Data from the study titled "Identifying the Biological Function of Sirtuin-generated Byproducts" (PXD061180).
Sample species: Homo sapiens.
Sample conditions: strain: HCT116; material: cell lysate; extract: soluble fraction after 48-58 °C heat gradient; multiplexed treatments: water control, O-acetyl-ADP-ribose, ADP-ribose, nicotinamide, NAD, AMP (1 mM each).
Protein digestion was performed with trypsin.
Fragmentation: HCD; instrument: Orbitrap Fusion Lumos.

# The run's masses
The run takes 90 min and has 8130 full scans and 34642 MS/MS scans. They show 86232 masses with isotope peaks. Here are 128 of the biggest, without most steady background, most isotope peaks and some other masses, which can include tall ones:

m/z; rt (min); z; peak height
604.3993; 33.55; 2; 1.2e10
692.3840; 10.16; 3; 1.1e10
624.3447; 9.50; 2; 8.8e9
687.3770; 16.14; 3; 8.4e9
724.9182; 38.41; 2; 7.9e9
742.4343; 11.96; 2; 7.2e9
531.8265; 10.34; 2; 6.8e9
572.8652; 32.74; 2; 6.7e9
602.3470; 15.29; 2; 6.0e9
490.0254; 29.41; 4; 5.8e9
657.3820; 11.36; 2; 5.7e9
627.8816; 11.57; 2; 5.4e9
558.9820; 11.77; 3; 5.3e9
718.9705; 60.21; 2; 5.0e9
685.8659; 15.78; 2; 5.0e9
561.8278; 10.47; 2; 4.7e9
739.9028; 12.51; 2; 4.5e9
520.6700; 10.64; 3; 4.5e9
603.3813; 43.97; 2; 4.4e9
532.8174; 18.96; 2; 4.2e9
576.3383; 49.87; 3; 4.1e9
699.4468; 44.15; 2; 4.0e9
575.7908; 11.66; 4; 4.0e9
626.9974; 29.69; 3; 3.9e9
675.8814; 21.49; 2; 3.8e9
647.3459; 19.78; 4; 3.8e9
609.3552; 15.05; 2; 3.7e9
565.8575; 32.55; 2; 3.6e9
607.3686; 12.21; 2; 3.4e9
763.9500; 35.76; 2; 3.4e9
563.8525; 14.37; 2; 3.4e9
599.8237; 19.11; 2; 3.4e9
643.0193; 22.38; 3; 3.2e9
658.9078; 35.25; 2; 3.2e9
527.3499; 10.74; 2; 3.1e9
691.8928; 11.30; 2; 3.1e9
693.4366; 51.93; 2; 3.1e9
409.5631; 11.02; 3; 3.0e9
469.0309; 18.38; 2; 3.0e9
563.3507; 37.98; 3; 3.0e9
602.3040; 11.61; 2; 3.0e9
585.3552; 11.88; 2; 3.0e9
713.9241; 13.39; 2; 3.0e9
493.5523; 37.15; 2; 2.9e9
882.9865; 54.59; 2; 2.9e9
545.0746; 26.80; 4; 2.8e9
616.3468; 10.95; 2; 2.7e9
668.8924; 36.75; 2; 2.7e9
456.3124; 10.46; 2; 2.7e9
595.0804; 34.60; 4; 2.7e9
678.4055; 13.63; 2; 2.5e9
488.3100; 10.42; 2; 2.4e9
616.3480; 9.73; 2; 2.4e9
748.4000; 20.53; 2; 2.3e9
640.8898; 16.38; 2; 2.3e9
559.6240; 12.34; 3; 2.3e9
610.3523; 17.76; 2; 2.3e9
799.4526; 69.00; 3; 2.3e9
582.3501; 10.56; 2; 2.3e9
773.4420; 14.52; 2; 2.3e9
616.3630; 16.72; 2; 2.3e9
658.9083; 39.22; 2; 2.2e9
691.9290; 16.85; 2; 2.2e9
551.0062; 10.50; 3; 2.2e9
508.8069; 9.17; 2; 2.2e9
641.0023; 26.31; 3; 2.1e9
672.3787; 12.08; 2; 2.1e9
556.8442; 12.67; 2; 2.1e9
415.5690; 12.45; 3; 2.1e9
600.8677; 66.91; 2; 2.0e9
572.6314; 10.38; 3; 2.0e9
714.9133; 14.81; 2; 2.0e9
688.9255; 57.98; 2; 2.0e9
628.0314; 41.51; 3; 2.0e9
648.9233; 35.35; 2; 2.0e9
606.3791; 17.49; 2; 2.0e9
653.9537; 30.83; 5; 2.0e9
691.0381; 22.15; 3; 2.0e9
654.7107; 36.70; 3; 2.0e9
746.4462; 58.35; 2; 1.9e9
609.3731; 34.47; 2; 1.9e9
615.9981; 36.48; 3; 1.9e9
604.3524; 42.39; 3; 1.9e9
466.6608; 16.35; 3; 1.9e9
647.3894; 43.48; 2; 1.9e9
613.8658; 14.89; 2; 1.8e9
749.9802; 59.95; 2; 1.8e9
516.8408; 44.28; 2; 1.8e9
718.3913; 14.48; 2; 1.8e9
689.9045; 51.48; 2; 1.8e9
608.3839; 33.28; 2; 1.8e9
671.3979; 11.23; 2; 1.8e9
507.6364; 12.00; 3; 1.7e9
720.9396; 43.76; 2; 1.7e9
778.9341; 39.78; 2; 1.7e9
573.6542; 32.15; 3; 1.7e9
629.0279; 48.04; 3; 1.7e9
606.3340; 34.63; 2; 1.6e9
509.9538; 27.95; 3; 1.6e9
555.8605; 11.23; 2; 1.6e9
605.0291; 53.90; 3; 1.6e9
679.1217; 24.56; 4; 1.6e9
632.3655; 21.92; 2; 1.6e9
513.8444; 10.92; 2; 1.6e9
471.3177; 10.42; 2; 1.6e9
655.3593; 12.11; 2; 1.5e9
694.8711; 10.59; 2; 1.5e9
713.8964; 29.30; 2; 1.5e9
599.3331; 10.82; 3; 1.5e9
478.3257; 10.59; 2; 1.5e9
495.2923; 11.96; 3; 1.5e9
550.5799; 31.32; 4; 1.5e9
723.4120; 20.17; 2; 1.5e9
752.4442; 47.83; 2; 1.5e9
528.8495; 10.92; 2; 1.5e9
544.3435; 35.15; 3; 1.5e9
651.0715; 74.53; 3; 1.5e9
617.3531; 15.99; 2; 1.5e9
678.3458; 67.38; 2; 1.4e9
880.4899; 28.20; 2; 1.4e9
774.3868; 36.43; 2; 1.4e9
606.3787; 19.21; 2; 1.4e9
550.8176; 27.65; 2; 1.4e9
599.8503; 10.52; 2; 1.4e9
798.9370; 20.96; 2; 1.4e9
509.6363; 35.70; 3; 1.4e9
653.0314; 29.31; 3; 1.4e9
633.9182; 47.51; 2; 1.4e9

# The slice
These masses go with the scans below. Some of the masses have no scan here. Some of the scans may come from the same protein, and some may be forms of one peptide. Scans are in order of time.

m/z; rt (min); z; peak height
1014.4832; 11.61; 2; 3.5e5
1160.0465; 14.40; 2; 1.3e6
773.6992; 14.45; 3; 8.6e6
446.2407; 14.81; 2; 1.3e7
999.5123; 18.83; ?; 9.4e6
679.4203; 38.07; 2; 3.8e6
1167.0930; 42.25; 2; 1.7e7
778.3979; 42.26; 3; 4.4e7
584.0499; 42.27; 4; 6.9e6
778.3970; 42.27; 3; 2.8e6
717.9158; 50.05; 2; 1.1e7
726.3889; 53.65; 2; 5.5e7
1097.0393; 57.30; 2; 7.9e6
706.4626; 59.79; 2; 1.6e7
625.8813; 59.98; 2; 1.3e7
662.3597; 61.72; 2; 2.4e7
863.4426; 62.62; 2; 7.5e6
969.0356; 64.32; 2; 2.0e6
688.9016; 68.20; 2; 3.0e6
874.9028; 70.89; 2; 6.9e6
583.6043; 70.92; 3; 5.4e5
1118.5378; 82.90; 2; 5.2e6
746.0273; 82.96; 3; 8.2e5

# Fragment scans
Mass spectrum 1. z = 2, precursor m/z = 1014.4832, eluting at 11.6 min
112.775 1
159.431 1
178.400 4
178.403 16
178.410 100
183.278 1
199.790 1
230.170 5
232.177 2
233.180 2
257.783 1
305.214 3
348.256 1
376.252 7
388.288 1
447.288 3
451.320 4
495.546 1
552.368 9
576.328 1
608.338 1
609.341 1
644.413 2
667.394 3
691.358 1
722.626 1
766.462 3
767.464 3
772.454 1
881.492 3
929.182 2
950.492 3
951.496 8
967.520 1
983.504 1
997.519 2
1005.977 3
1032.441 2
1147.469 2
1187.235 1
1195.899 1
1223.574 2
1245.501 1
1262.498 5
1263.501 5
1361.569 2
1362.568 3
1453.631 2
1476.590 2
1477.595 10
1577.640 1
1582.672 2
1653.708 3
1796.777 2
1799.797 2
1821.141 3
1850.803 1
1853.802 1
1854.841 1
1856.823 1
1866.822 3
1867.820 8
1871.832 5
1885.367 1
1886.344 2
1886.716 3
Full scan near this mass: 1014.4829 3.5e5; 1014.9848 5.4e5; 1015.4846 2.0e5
Suggested sequence: [TMTpro]-AAEDD[Dehydrated]EDDDVDTK[TMTpro] (35%) or [TMTpro]-AAEDDED[Dehydrated]DDVDTK[TMTpro] (30%) or [TMTpro]-AAEDDE[Dehydrated]DDDVDTK[TMTpro] (20%) or [TMTpro]-AAEDDEDD[Dehydrated]DVDTK[TMTpro] (5%)
Source protein: Prothymosin alpha (PTMA, P06454)
Annotation, assuming the first: 552.368 = y2 | 376.252 = b1 | 1263.501 = b9 isotope | 1262.498 = b9 | 451.320 = y1 | 881.492 = y5 | 667.394 = y3 | 447.288 = b2 | 1362.568 = b10 isotope | 766.462 = y4 | 305.214 = whole tag | 1032.441 = b7 | 1476.590 = b11 | 1147.469 = b8 | 1361.569 = b10 | 1577.640 = b12 | 348.256 = a1 | 691.358 = b4 | 576.328 = b3

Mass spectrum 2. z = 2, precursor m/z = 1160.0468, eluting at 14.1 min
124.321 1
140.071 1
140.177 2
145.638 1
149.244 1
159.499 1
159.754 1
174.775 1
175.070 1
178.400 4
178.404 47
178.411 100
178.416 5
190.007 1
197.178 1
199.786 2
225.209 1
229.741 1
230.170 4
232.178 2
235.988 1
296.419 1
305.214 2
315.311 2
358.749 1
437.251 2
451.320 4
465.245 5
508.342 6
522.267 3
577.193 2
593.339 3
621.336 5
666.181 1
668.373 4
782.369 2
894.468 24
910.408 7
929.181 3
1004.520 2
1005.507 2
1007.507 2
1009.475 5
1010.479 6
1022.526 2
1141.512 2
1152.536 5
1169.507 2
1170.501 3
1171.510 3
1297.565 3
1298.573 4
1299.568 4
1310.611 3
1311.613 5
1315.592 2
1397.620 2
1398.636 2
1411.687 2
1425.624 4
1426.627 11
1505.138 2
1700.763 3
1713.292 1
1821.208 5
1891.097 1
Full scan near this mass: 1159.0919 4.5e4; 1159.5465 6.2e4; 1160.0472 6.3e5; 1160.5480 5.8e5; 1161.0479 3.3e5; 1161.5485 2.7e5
Suggested sequence: [TMTpro]-C[Carbamidomethyl]GVC[Carbamidomethyl]EVC[Carbamidomethyl]QQPEC[Carbamidomethyl]GK[TMTpro] (99%)
Source protein: DNA (cytosine-5)-methyltransferase 1 (DNMT1, P26358)
Annotation: 894.468 = y5 | 910.408 = b5 | 508.342 = y2 | 1010.479 = b6 isotope | 465.245 = b1 | 621.336 = b3 | 1311.613 = y8 isotope | 1009.475 = b6 | 668.373 = y3 | 1425.624 = b9 | 1299.568 = b8 2nd isotope | 1298.573 = b8 isotope | 451.320 = y1 | 1297.565 = b8 | 522.267 = b2 | 1310.611 = y8 | 593.339 = a3 | 1171.510 = b7 2nd isotope | 1170.501 = b7 isotope | 1005.507 = y6-NH3 | 1022.526 = y6 | 305.214 = whole tag | 1169.507 = b7 | 1141.512 = a7 | 437.251 = a1 | 1004.520 = y6-H2O

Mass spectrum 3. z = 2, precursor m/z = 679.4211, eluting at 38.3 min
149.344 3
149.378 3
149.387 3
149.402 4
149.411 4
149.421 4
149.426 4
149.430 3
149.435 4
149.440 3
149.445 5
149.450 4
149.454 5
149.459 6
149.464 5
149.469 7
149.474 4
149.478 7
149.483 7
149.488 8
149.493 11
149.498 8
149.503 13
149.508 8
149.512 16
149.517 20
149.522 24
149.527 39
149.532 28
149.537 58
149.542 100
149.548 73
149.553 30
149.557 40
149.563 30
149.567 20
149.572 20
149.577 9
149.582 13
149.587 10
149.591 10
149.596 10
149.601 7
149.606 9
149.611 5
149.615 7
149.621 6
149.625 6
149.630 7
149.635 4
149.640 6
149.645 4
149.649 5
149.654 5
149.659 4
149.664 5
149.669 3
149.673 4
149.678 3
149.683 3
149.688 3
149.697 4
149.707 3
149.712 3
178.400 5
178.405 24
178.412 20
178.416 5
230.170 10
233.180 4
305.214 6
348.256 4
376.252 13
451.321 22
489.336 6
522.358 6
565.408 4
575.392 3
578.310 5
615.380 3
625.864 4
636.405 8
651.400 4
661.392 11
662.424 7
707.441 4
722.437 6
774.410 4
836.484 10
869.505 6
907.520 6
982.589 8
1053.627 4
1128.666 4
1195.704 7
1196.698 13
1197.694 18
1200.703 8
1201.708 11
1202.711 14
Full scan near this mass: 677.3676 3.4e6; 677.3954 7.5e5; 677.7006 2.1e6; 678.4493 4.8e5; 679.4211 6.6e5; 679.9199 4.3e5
Suggested sequence: none found

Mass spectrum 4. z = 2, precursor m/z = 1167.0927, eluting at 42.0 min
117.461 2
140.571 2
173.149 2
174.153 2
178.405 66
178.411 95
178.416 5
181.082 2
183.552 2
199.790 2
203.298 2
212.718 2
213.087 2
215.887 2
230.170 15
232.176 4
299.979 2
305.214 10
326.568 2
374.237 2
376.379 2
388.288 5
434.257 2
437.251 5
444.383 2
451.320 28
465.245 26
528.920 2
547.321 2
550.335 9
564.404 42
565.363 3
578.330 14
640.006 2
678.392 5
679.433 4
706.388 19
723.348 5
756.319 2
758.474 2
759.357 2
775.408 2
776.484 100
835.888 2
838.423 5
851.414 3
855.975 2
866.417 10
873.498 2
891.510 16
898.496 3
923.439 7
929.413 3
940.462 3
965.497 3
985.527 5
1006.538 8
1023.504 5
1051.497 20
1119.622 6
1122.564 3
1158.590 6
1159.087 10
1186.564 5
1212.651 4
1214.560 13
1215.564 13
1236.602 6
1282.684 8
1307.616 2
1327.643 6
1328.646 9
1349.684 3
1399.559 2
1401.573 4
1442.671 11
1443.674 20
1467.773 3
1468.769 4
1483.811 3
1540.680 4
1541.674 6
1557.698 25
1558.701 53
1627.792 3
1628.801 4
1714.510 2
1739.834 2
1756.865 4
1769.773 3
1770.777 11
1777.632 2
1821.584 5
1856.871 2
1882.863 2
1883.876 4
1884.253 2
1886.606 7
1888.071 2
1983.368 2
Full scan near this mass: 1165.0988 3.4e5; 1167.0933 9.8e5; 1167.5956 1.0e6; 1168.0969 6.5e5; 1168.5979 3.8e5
Suggested sequence: [TMTpro]-C[Carbamidomethyl]IQC[Carbamidomethyl]GQYLDDPDLK[TMTpro] (99%)
Source protein: DNA (cytosine-5)-methyltransferase 1 (DNMT1, P26358)
Annotation: 776.484 = y4 | 564.404 = y2 | 451.320 = y1 | 465.245 = b1 | 1557.698 = b10 | 1051.497 = b6 | 706.388 = b3 | 891.510 = y5 | 578.330 = b2 | 1215.564 = b7 isotope | 1214.560 = b7 | 1442.671 = b9 | 866.417 = b4 | 305.214 = whole tag | 1328.646 = b8 isotope | 550.335 = a2 | 1006.538 = y6 | 1282.684 = y8 | 923.439 = b5 | 1327.643 = b8 | 1541.674 = b10-NH3 isotope | 1119.622 = y7 | 838.423 = a4 | 1023.504 = a6 | 1186.564 = a7 | 437.251 = a1 | 678.392 = a3 | 1883.876 = b13 isotope | 679.433 = y3 | 1468.769 = y10 isotope | 1540.680 = b10-NH3 | 1628.801 = y11 isotope | 1467.773 = y10 | 1627.792 = y11 | 1769.773 = b12 | 758.474 = y4-H2O | 873.498 = y5-H2O | 1882.863 = b13 | 213.087 = internal-DP

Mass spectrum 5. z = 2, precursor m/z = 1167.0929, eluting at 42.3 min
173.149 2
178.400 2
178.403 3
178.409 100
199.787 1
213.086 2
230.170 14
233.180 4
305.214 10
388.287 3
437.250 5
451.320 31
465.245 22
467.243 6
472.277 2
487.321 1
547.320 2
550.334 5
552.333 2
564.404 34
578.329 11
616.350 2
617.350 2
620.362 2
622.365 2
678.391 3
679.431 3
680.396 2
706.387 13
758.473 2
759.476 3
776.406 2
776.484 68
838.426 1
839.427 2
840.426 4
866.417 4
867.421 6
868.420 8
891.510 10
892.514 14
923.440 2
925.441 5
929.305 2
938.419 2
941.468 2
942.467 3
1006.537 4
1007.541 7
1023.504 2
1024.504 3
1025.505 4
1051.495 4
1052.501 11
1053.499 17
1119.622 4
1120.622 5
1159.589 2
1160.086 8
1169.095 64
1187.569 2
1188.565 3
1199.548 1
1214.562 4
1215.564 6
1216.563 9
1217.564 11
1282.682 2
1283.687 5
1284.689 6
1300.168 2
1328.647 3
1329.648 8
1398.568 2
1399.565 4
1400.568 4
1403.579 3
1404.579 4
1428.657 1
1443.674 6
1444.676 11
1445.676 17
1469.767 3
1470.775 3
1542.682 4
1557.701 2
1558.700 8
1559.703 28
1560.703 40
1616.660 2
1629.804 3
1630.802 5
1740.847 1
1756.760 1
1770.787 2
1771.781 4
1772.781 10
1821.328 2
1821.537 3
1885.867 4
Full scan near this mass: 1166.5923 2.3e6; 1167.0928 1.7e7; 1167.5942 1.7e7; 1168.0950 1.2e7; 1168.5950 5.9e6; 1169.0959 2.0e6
The same precursor as scan 4 and at about the same time. The peaks in common include scan 4's y1, y2, y3, y4, y5, y6, y7 and y8.
Suggested sequence: [TMTpro]-C[Carbamidomethyl]IQC[Carbamidomethyl]GQYLDDPDLK[TMTpro] (99%)
Source protein: DNA (cytosine-5)-methyltransferase 1 (DNMT1, P26358)
Annotation: 776.484 = y4 | 564.404 = y2 | 451.320 = y1 | 465.245 = b1 | 706.387 = b3 | 578.329 = b2 | 891.510 = y5 | 305.214 = whole tag | 1215.564 = b7 isotope | 550.334 = a2 | 1120.622 = y7 isotope | 437.250 = a1 | 1051.495 = b6 | 866.417 = b4 | 1119.622 = y7 | 1214.562 = b7 | 1006.537 = y6 | 678.391 = a3 | 679.431 = y3 | 1557.701 = b10 | 923.440 = b5 | 1282.682 = y8 | 758.473 = y4-H2O | 1023.504 = a6 | 838.426 = a4

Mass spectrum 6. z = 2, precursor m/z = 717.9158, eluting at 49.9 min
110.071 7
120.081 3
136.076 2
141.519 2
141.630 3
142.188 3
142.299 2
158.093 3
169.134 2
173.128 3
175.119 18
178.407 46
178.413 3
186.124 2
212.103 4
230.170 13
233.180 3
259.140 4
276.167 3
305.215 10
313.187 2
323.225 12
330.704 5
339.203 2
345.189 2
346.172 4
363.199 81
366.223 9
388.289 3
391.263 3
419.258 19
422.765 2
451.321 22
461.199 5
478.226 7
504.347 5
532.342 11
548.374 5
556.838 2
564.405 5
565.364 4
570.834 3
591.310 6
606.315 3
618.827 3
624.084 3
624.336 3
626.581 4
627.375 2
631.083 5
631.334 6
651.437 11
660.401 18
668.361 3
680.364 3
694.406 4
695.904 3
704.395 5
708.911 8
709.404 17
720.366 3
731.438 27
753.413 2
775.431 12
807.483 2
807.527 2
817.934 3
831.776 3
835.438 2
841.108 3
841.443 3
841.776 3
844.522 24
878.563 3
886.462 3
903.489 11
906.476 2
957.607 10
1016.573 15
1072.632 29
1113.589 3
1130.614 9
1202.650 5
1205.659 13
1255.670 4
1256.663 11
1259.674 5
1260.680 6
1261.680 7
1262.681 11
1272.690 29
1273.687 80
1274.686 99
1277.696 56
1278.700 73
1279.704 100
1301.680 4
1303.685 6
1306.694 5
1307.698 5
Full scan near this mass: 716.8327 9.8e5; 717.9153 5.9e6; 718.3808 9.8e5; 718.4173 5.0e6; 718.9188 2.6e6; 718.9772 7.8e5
Suggested sequence: [TMTpro]-NLQALIDSTR (99%)
Source protein: Trifunctional purine biosynthetic protein adenosine-3 (GART, P22102)
Annotation: 363.199 = y3 | 1072.632 = b7 | 731.438 = b4 | 844.522 = b5 | 419.258 = b1 | 660.401 = b3 | 175.119 = y1 | 709.404 = prec-NH3++ | 1016.573 = y9 | 775.431 = y7 | 532.342 = b2 | 903.489 = y8 | 305.215 = whole tag | 957.607 = b6 | 708.911 = prec-H2O++ | 478.226 = y4 | 591.310 = y5 | 704.395 = y6 | 504.347 = a2 | 461.199 = y4-NH3 | 259.140 = y2-NH3 | 346.172 = y3-NH3 | 276.167 = y2 | 886.462 = y8-NH3 | 158.093 = y1-NH3 | 391.263 = a1 | 345.189 = y3-H2O | 313.187 = internal-LQA

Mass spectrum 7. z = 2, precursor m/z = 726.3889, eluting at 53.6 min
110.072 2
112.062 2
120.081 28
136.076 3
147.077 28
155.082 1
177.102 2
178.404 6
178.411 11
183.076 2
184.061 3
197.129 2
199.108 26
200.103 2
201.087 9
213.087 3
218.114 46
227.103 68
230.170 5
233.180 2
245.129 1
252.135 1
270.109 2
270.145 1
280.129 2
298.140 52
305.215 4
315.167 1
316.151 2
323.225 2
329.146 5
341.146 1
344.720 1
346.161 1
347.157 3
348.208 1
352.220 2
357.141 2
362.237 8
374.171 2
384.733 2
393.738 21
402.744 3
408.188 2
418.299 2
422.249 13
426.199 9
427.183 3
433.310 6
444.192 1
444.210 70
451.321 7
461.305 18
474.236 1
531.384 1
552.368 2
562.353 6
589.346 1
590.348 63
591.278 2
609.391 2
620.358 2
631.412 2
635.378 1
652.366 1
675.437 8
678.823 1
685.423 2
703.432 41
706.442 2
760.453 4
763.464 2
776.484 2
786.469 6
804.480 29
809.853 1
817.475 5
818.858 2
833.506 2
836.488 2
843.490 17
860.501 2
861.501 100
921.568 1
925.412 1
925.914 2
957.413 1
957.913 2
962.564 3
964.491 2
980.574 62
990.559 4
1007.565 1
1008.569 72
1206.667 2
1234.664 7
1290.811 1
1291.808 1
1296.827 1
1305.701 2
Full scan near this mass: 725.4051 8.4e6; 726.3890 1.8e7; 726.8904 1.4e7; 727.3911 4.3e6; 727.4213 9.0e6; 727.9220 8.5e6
Suggested sequence: [TMTpro]-GVEITGFPEAQ (99%)
Source protein: Trifunctional purine biosynthetic protein adenosine-3 (GART, P22102)
Annotation: 861.501 = b6 | 1008.569 = b7 | 444.210 = y4 | 227.103 = internal-PE | 590.348 = b3 | 980.574 = a7 | 298.140 = internal-PEA | 218.114 = y2 | 703.432 = b4 | 804.480 = b5 | 147.077 = y1 | 120.081 = Imm-F | 199.108 = internal-PE-CO | 461.305 = b2 | 843.490 = b6-H2O | 201.087 = y2-NH3 | 426.199 = y4-H2O | 362.237 = b1 | 675.437 = a4 | 1234.664 = b9 | 786.469 = b5-H2O | 433.310 = a2 | 562.353 = a3 | 329.146 = y3-H2O | 305.215 = whole tag | 990.559 = b7-H2O | 347.157 = y3 | 427.183 = y4-NH3 | 591.278 = y5 | 833.506 = a6 | 280.129 = internal-PEA-H2O | 200.103 = y2-H2O | 1305.701 = b10 | 374.171 = internal-FPE | 1206.667 = a9 | 685.423 = b4-H2O | 776.484 = a5 | 245.129 = internal-FP

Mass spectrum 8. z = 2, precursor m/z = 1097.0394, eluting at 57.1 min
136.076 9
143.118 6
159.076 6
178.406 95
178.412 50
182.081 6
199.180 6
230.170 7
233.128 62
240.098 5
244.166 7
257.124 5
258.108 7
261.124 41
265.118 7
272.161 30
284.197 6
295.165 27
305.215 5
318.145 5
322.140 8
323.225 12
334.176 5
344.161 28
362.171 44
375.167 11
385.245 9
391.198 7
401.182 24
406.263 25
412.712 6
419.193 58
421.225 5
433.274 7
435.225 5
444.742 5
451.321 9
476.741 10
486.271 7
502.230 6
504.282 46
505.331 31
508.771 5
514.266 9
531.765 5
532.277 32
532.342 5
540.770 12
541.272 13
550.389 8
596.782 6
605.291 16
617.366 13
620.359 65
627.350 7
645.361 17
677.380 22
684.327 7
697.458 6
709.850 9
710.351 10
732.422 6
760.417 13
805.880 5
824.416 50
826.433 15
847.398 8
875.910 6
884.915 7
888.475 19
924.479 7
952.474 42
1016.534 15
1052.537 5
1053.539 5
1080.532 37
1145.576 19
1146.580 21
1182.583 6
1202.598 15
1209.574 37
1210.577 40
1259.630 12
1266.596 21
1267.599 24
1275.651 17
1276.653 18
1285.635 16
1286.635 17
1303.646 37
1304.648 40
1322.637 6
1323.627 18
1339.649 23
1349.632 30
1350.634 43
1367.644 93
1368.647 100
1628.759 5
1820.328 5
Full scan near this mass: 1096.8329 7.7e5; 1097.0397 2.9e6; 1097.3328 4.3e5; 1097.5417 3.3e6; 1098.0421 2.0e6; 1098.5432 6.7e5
Suggested sequence: [TMTpro]-TVDGM[Oxidation]QQEGTPYTGILY (99%)
Source protein: Trifunctional purine biosynthetic protein adenosine-3 (GART, P22102)
Annotation: 1368.647 = b10 isotope | 1367.644 = b10 | 620.359 = b3 | 419.193 = internal-GTPY | 824.416 = b5 | 362.171 = internal-TPY | 1350.634 = b10-H2O isotope | 952.474 = b6 | 1304.648 = b10-CH4SO isotope | 1210.577 = b8 isotope | 1209.574 = b8 | 1303.646 = b10-CH4SO | 1080.532 = b7 | 532.277 = internal-PYTGI | 505.331 = b2 | 1349.632 = b10-H2O | 272.161 = internal-TGI | 344.161 = internal-TPY-H2O | 295.165 = y2 | 406.263 = b1 | 1267.599 = b9 isotope | 1339.649 = a10 | 677.380 = b4 | 1266.596 = b9 | 1146.580 = b8-CH4SO isotope | 1145.576 = b8-CH4SO | 888.475 = b6-CH4SO | 645.361 = internal-PYTGIL | 1202.598 = b9-CH4SO | 826.433 = y7 | 1016.534 = b7-CH4SO | 760.417 = b5-CH4SO | 385.245 = internal-TGIL | 136.076 = Imm-Y | 322.140 = internal-YTG | 924.479 = a6 | 284.197 = internal-GIL | 182.081 = y1 | 1053.539 = a7 isotope | 1052.537 = a7 | 305.215 = whole tag | 435.225 = internal-YTGI

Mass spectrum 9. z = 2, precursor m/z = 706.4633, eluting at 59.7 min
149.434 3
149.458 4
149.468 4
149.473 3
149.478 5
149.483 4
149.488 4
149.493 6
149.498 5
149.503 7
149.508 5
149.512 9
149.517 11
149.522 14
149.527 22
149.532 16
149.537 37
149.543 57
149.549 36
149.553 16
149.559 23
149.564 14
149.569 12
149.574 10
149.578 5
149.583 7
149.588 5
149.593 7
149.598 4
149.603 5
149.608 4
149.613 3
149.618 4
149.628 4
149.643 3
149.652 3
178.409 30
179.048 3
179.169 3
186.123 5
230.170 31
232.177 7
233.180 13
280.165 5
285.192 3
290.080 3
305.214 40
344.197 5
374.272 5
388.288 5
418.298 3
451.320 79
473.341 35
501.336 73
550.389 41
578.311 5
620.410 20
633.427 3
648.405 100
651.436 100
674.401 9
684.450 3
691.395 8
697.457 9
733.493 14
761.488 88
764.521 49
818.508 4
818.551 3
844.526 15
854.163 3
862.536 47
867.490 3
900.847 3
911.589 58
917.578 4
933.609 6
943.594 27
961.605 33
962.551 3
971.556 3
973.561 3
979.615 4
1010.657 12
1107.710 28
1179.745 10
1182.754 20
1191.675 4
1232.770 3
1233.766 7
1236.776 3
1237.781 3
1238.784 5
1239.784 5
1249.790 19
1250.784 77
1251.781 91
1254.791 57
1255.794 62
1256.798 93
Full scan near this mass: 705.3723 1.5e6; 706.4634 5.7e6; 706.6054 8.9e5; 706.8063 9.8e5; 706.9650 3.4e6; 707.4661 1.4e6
Suggested sequence: [TMTpro]-PVFITVK[TMTpro] (99%)
Source protein: Prostaglandin F2 receptor negative regulator (PTGFRN, Q9P2B2)
Annotation: 648.405 = b3 | 651.436 = y3 | 761.488 = b4 | 451.320 = y1 | 501.336 = b2 | 911.589 = y5 | 764.521 = y4 | 862.536 = b5 | 550.389 = y2 | 305.214 = whole tag | 473.341 = a2 | 961.605 = b6 | 943.594 = b6-H2O | 620.410 = a3 | 844.526 = b5-H2O | 733.493 = a4 | 1010.657 = y6 | 697.457 = prec-H2O++ | 933.609 = a6 | 374.272 = a1 | 633.427 = y3-H2O

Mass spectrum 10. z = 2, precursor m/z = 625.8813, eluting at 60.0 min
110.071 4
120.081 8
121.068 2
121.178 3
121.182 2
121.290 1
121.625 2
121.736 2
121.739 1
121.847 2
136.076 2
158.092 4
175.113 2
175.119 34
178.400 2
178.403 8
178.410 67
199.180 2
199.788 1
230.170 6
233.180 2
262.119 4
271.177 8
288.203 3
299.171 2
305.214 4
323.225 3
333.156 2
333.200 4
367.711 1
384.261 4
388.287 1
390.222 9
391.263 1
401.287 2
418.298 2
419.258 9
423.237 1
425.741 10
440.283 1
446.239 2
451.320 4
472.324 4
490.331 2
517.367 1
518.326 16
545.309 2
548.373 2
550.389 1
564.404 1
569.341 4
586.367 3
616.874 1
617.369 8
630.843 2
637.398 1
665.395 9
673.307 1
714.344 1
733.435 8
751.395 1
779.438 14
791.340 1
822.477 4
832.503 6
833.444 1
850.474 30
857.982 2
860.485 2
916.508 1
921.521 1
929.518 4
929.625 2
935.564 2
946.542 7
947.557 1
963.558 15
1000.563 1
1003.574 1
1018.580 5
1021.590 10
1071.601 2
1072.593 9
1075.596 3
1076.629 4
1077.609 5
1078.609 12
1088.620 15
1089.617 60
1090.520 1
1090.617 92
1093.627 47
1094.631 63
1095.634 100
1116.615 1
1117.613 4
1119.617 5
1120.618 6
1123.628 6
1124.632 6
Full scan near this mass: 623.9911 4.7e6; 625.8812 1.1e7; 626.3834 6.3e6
Suggested sequence: [TMTpro]-NVFNALIR (99%)
Source protein: Mitochondrial 2-oxoglutarate/malate carrier protein (SLC25A11, Q02978)
Annotation: 175.119 = y1 | 850.474 = b5 | 518.326 = b2 | 963.558 = b6 | 779.438 = b4 | 665.395 = b3 | 419.258 = b1 | 617.369 = prec-NH3++ | 120.081 = Imm-F | 271.177 = y2-NH3 | 733.435 = y6 | 832.503 = y7 | 472.324 = y4 | 569.341 = y5-NH3 | 305.214 = whole tag | 158.092 = y1-NH3 | 822.477 = a5 | 384.261 = y3-NH3 | 586.367 = y5 | 288.203 = y2 | 490.331 = a2 | 935.564 = a6 | 401.287 = y3 | 446.239 = internal-FNAL | 333.156 = internal-FNA | 299.171 = internal-NAL | 833.444 = b5-NH3 | 391.263 = a1 | 616.874 = prec-H2O++ | 637.398 = a3

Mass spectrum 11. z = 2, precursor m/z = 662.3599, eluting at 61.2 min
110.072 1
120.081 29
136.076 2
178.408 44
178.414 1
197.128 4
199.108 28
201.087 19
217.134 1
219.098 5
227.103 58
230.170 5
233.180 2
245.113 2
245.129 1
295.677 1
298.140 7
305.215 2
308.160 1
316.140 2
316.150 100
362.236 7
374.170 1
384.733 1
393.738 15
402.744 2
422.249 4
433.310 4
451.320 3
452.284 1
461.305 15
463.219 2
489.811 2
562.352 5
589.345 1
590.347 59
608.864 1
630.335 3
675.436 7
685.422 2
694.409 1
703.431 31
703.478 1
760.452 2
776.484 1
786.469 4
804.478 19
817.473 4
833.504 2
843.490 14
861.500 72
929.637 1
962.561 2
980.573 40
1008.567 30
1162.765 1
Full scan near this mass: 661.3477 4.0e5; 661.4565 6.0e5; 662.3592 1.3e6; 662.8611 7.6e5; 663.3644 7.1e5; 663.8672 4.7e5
Compared with scan 7, the neutral mass is about 128.06 Da lighter. Recurring here: scan 7's b1, b2, b3, b4, b5, b6 and b7. Shifted by that mass: that scan's y3 to 219.098 (y2 here), y4 to 316.150 (y3 here), y5 to 463.219 (y4 here).
Suggested sequence: [TMTpro]-GVEITGFPEA (99%)
Source protein: Trifunctional purine biosynthetic protein adenosine-3 (GART, P22102)
Annotation: 316.150 = y3 | 861.500 = b6 | 590.347 = b3 | 227.103 = internal-PE | 980.573 = a7 | 703.431 = b4 | 1008.567 = b7 | 120.081 = Imm-F | 199.108 = internal-PE-CO | 804.478 = b5 | 201.087 = y2-H2O | 461.305 = b2 | 843.490 = b6-H2O | 298.140 = y3-H2O | 675.436 = a4 | 362.236 = b1 | 219.098 = y2 | 562.352 = a3 | 786.469 = b5-H2O | 433.310 = a2 | 305.215 = whole tag | 463.219 = y4 | 833.504 = a6 | 685.422 = b4-H2O | 217.134 = internal-FP-CO | 245.129 = internal-FP | 374.170 = internal-FPE | 776.484 = a5

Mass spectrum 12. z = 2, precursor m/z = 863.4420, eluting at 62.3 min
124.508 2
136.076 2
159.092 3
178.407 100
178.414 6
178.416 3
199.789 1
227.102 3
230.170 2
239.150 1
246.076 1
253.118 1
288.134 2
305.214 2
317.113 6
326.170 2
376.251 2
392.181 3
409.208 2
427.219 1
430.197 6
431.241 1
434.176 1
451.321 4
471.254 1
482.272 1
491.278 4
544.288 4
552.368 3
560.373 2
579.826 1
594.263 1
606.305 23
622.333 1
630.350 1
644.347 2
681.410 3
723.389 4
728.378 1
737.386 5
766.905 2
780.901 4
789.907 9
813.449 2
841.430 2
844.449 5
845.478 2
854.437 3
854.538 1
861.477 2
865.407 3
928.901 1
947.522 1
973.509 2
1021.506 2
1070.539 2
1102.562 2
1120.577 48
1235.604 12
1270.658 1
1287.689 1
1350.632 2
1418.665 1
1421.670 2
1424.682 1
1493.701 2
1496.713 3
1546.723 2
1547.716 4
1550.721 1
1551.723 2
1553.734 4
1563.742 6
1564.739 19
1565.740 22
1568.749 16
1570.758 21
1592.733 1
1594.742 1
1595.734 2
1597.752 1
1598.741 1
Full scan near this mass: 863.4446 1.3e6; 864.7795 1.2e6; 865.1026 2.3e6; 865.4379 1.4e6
Suggested sequence: [TMTpro]-ADDVRPEVTWSF (99%)
Source protein: Prostaglandin F2 receptor negative regulator (PTGFRN, Q9P2B2)
Annotation: 1120.577 = y9 | 606.305 = b3 | 1235.604 = y10 | 737.386 = b10++ | 844.449 = b5-NH3 | 780.901 = b11++ | 491.278 = b2 | 544.288 = b7++ | 159.092 = Imm-W | 854.437 = prec-H2O++ | 865.407 = y7 | 644.347 = b9++ | 376.251 = b1 | 861.477 = b5 | 1350.632 = y11 | 326.170 = internal-PEV | 305.214 = whole tag | 1070.539 = b7-NH3 | 1102.562 = y9-H2O | 1021.506 = y8 | 253.118 = y2 | 471.254 = b6-NH3++ | 482.272 = internal-VRPE | 427.219 = internal-PEVT | 728.378 = b10-H2O++ | 1287.689 = b9 | 1270.658 = b9-NH3

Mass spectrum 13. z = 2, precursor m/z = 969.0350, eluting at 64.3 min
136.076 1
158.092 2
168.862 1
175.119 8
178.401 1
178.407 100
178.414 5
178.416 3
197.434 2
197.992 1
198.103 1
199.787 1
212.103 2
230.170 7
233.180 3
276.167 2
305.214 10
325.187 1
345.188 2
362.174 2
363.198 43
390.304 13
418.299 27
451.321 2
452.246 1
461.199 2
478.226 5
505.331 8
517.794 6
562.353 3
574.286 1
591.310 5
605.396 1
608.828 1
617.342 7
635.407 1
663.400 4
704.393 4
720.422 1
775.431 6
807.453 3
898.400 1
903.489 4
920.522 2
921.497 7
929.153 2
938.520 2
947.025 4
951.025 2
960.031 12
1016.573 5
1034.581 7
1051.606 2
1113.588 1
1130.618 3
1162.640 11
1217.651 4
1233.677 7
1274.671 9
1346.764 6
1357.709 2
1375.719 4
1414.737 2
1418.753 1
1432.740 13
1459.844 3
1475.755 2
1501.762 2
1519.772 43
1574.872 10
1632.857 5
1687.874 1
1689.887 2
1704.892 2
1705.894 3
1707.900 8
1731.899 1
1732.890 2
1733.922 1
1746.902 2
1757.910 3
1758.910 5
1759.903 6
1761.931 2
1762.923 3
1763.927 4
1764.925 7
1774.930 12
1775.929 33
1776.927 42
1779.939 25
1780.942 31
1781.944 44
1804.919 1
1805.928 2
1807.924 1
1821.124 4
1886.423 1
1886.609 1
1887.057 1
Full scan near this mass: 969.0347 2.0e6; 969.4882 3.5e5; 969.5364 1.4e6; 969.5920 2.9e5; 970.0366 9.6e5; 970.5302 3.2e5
Compared with scan 6, the neutral mass is about 502.24 Da heavier. The peaks in common include that scan's y2, y3, y4, y5, y6, y7, y8 and y9. Moved by the same mass: that scan's b1 to 921.497 (b7 here), b2 to 1034.581 (b8 here), b3 to 1162.640 (b9 here), b4 to 1233.677 (b10 here), b5 to 1346.764 (b11 here).
Suggested sequence: [TMTpro]-ISGTGSNLQALIDSTR (99%)
Source protein: Trifunctional purine biosynthetic protein adenosine-3 (GART, P22102)
Annotation: 363.198 = y3 | 1519.772 = y15 | 418.299 = b1 | 1432.740 = y14 | 390.304 = a1 | 960.031 = prec-H2O++ | 1162.640 = b9 | 1574.872 = b13 | 305.214 = whole tag | 1274.671 = y12 | 175.119 = y1 | 505.331 = b2 | 921.497 = b7 | 1233.677 = b10 | 1034.581 = b8 | 775.431 = y7 | 1346.764 = b11 | 478.226 = y4 | 1016.573 = y9 | 591.310 = y5 | 1375.719 = y13 | 903.489 = y8 | 663.400 = b4 | 704.393 = y6 | 1217.651 = y11 | 1130.618 = y10 | 1459.844 = b12 | 807.453 = b6 | 562.353 = b3 | 1501.762 = y15-H2O | 461.199 = y4-NH3 | 1414.737 = y14-H2O | 276.167 = y2 | 158.092 = y1-NH3 | 1357.709 = y13-H2O | 345.188 = y3-H2O | 1113.588 = y10-NH3 | 452.246 = y8++ | 720.422 = b5 | 635.407 = a4 | 574.286 = y5-NH3

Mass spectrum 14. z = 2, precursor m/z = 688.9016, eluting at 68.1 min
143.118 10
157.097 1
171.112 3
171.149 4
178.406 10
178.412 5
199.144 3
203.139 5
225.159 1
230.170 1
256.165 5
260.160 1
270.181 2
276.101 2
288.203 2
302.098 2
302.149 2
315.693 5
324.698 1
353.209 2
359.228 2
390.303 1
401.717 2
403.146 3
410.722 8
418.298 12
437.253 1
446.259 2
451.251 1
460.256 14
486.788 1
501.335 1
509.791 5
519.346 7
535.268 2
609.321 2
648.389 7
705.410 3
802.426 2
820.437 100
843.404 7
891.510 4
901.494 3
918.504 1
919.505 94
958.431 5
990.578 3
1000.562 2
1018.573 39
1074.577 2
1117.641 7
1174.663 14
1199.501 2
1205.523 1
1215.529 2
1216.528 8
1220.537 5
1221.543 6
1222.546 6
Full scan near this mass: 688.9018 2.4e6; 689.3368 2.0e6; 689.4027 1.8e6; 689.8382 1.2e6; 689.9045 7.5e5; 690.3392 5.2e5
Suggested sequence: [TMTpro]-ITEGDVVVGIA (99%)
Source protein: Trifunctional purine biosynthetic protein adenosine-3 (GART, P22102)
Annotation: 820.437 = b5 | 919.505 = b6 | 1018.573 = b7 | 1174.663 = b9 | 418.298 = b1 | 143.118 = internal-GI-CO | 519.346 = b2 | 1117.641 = b8 | 648.389 = b3 | 203.139 = y2 | 256.165 = internal-VVG | 891.510 = a6 | 171.149 = internal-VV-CO | 705.410 = b4 | 171.112 = internal-GI | 901.494 = b6-H2O | 990.578 = a7 | 199.144 = internal-VV | 403.146 = internal-TEGD | 270.181 = internal-VGI | 1000.562 = b7-H2O | 802.426 = b5-H2O | 302.098 = internal-EGD | 359.228 = y4 | 260.160 = y3 | 501.335 = b2-H2O | 157.097 = internal-VG | 390.303 = a1

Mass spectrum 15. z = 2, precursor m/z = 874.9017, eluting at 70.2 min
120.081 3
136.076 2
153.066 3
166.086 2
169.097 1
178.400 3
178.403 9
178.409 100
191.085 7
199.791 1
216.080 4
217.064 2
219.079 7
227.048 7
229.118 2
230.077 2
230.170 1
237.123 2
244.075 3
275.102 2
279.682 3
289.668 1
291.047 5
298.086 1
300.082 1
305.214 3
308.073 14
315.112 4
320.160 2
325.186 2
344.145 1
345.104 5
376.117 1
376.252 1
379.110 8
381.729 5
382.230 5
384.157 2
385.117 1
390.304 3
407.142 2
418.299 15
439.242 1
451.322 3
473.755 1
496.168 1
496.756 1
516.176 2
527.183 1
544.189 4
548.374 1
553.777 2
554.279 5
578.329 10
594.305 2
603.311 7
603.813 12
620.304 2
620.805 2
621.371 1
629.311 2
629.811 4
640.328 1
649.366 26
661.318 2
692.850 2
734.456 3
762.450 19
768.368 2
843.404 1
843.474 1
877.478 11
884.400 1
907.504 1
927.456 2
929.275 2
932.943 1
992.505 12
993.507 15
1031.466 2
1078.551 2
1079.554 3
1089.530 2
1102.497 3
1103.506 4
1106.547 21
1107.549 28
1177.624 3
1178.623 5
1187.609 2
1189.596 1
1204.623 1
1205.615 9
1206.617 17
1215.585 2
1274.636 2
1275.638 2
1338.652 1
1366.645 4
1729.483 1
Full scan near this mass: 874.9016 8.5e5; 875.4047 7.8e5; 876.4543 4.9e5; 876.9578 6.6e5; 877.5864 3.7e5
Suggested sequence: [TMTpro]-IC[Carbamidomethyl]ALDDNVC[Carbamidomethyl]M[Oxidation]AF (99%)
Source protein: Proteasome subunit alpha type-7 (PSMA7, O14818)
Annotation: 1107.549 = b7 isotope | 649.366 = b3 | 1106.547 = b7 | 762.450 = b4 | 418.299 = b1 | 992.505 = b6 | 877.478 = b5 | 578.329 = b2 | 1205.615 = b8 | 379.110 = internal-C[Carbamidomethyl]M[Oxidation]A | 345.104 = internal-DDN | 544.189 = y4 | 305.214 = whole tag | 390.304 = a1 | 120.081 = Imm-F | 734.456 = a4 | 1177.624 = a8 | 384.157 = y3 | 166.086 = y1 | 237.123 = y2 | 320.160 = y3-CH4SO | 1089.530 = b7-NH3 | 1187.609 = b8-H2O | 407.142 = internal-VC[Carbamidomethyl]M[Oxidation] | 1078.551 = a7 | 621.371 = a3 | 344.145 = internal-LDD

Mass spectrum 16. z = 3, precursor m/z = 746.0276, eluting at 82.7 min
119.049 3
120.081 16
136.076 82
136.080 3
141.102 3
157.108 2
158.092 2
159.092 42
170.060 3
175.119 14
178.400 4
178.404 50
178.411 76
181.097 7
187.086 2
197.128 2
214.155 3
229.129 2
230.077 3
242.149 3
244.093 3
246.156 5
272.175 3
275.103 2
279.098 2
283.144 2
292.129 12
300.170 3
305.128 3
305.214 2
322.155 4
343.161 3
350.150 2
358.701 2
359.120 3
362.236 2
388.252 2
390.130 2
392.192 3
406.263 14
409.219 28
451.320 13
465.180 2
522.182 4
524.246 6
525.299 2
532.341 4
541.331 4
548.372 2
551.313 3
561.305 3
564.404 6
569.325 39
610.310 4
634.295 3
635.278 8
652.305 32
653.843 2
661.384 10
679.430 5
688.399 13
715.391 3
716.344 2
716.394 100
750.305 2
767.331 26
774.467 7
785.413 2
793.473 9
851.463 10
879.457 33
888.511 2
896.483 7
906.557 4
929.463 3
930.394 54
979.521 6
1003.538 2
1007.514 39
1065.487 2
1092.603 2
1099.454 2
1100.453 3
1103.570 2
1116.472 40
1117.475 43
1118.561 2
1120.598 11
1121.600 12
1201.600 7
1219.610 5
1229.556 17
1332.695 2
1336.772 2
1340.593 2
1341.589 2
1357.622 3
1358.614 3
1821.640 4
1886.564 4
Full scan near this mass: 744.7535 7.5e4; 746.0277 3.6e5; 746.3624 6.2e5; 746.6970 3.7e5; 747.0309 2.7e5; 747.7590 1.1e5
Suggested sequence: [TMTpro]-TYFYQLWYDQDYAR (99%)
Source protein: DNA (cytosine-5)-methyltransferase 1 (DNMT1, P26358)
Annotation: 716.394 = b3 | 136.076 = Imm-Y | 930.394 = y7 | 1117.475 = y8 isotope | 159.092 = Imm-W | 1116.472 = y8 | 569.325 = b2 | 1007.514 = b5 | 879.457 = b4 | 652.305 = y5 | 409.219 = y3 | 767.331 = y6 | 1229.556 = y9 | 120.081 = Imm-F | 175.119 = y1 | 406.263 = b1 | 688.399 = a3 | 292.129 = internal-YQ | 1121.600 = b6 isotope | 1120.598 = b6 | 851.463 = a4 | 635.278 = y5-NH3 | 979.521 = a5 | 524.246 = y4 | 246.156 = y2 | 522.182 = internal-YDQD | 541.331 = a2 | 322.155 = internal-WY-CO | 551.313 = b2-H2O | 214.155 = internal-QL-CO | 1358.614 = y10 isotope | 359.120 = internal-DQD | 300.170 = internal-LW | 242.149 = internal-QL | 1100.453 = y8-NH3 isotope | 272.175 = internal-LW-CO | 392.192 = y3-NH3 | 244.093 = internal-DQ | 1357.622 = y10 | 634.295 = y5-H2O | 305.214 = whole tag | 1341.589 = y10-NH3 isotope | 1099.454 = y8-NH3 | 229.129 = y2-NH3 | 465.180 = internal-WYD | 750.305 = y6-NH3 | 1103.570 = b6-NH3 | 279.098 = internal-YD | 158.092 = y1-NH3 | 1340.593 = y10-NH3 | 1092.603 = a6 | 157.108 = y1-H2O | 350.150 = internal-WY
Probably mixed in: [TMTpro]-NLELNDDTILNDIK[TMTpro] (3+, m/z 746.75): 451.320 = y1 | 532.341 = b2 | 564.404 = y2 | 661.384 = b3 | 679.430 = y3 | 774.467 = b4 | 793.473 = y4 | 888.511 = b5 | 906.557 = y5 | 1003.538 = b6 | 1118.561 = b7 | 1219.610 = b8 | 1332.695 = b9

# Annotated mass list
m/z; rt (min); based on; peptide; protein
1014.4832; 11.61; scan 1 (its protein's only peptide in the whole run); [TMTpro]-AAEDD[Dehydrated]EDDDVDTK[TMTpro] (site uncertain); PTMA (rests on one peptide)
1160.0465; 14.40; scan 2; [TMTpro]-C[Carbamidomethyl]GVC[Carbamidomethyl]EVC[Carbamidomethyl]QQPEC[Carbamidomethyl]GK[TMTpro]; DNMT1
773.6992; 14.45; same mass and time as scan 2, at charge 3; [TMTpro]-C[Carbamidomethyl]GVC[Carbamidomethyl]EVC[Carbamidomethyl]QQPEC[Carbamidomethyl]GK[TMTpro]; DNMT1
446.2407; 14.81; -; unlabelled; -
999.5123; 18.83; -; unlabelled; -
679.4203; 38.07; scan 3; unlabelled; -
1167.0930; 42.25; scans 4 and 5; [TMTpro]-C[Carbamidomethyl]IQC[Carbamidomethyl]GQYLDDPDLK[TMTpro]; DNMT1
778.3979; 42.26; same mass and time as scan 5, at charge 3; [TMTpro]-C[Carbamidomethyl]IQC[Carbamidomethyl]GQYLDDPDLK[TMTpro]; DNMT1
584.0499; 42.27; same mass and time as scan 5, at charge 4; [TMTpro]-C[Carbamidomethyl]IQC[Carbamidomethyl]GQYLDDPDLK[TMTpro]; DNMT1
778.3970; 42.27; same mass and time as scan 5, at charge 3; [TMTpro]-C[Carbamidomethyl]IQC[Carbamidomethyl]GQYLDDPDLK[TMTpro]; DNMT1
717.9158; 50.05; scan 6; [TMTpro]-NLQALIDSTR; GART
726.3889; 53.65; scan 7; [TMTpro]-GVEITGFPEAQ; GART
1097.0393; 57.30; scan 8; [TMTpro]-TVDGM[Oxidation]QQEGTPYTGILY; GART
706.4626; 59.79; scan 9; [TMTpro]-PVFITVK[TMTpro]; PTGFRN
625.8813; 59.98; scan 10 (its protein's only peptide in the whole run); [TMTpro]-NVFNALIR; SLC25A11 (rests on one peptide)
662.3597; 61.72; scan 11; [TMTpro]-GVEITGFPEA; GART
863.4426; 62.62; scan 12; [TMTpro]-ADDVRPEVTWSF; PTGFRN
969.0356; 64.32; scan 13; [TMTpro]-ISGTGSNLQALIDSTR; GART
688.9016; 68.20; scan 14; [TMTpro]-ITEGDVVVGIA; GART
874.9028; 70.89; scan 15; [TMTpro]-IC[Carbamidomethyl]ALDDNVC[Carbamidomethyl]M[Oxidation]AF; PSMA7
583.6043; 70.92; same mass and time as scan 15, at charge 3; [TMTpro]-IC[Carbamidomethyl]ALDDNVC[Carbamidomethyl]M[Oxidation]AF; PSMA7
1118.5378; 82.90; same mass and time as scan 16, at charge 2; [TMTpro]-TYFYQLWYDQDYAR; DNMT1
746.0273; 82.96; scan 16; [TMTpro]-TYFYQLWYDQDYAR; DNMT1

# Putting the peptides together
- Scans 2, 4, 5 and 16: 3 peptides of DNA (cytosine-5)-methyltransferase 1 (DNMT1, P26358). These scans cover residues 353-366, 653-666 and 862-875 of its 1616 residues.
- Scans 6, 7, 8, 11, 13 and 14: 6 peptides of Trifunctional purine biosynthetic protein adenosine-3 (GART, P22102). These scans cover residues 258-274, 351-361, 605-615 and 814-829 of its 1010 residues.
- Scans 9 and 12: 2 peptides of Prostaglandin F2 receptor negative regulator (PTGFRN, Q9P2B2). These scans cover residues 306-317 and 816-822 of its 879 residues.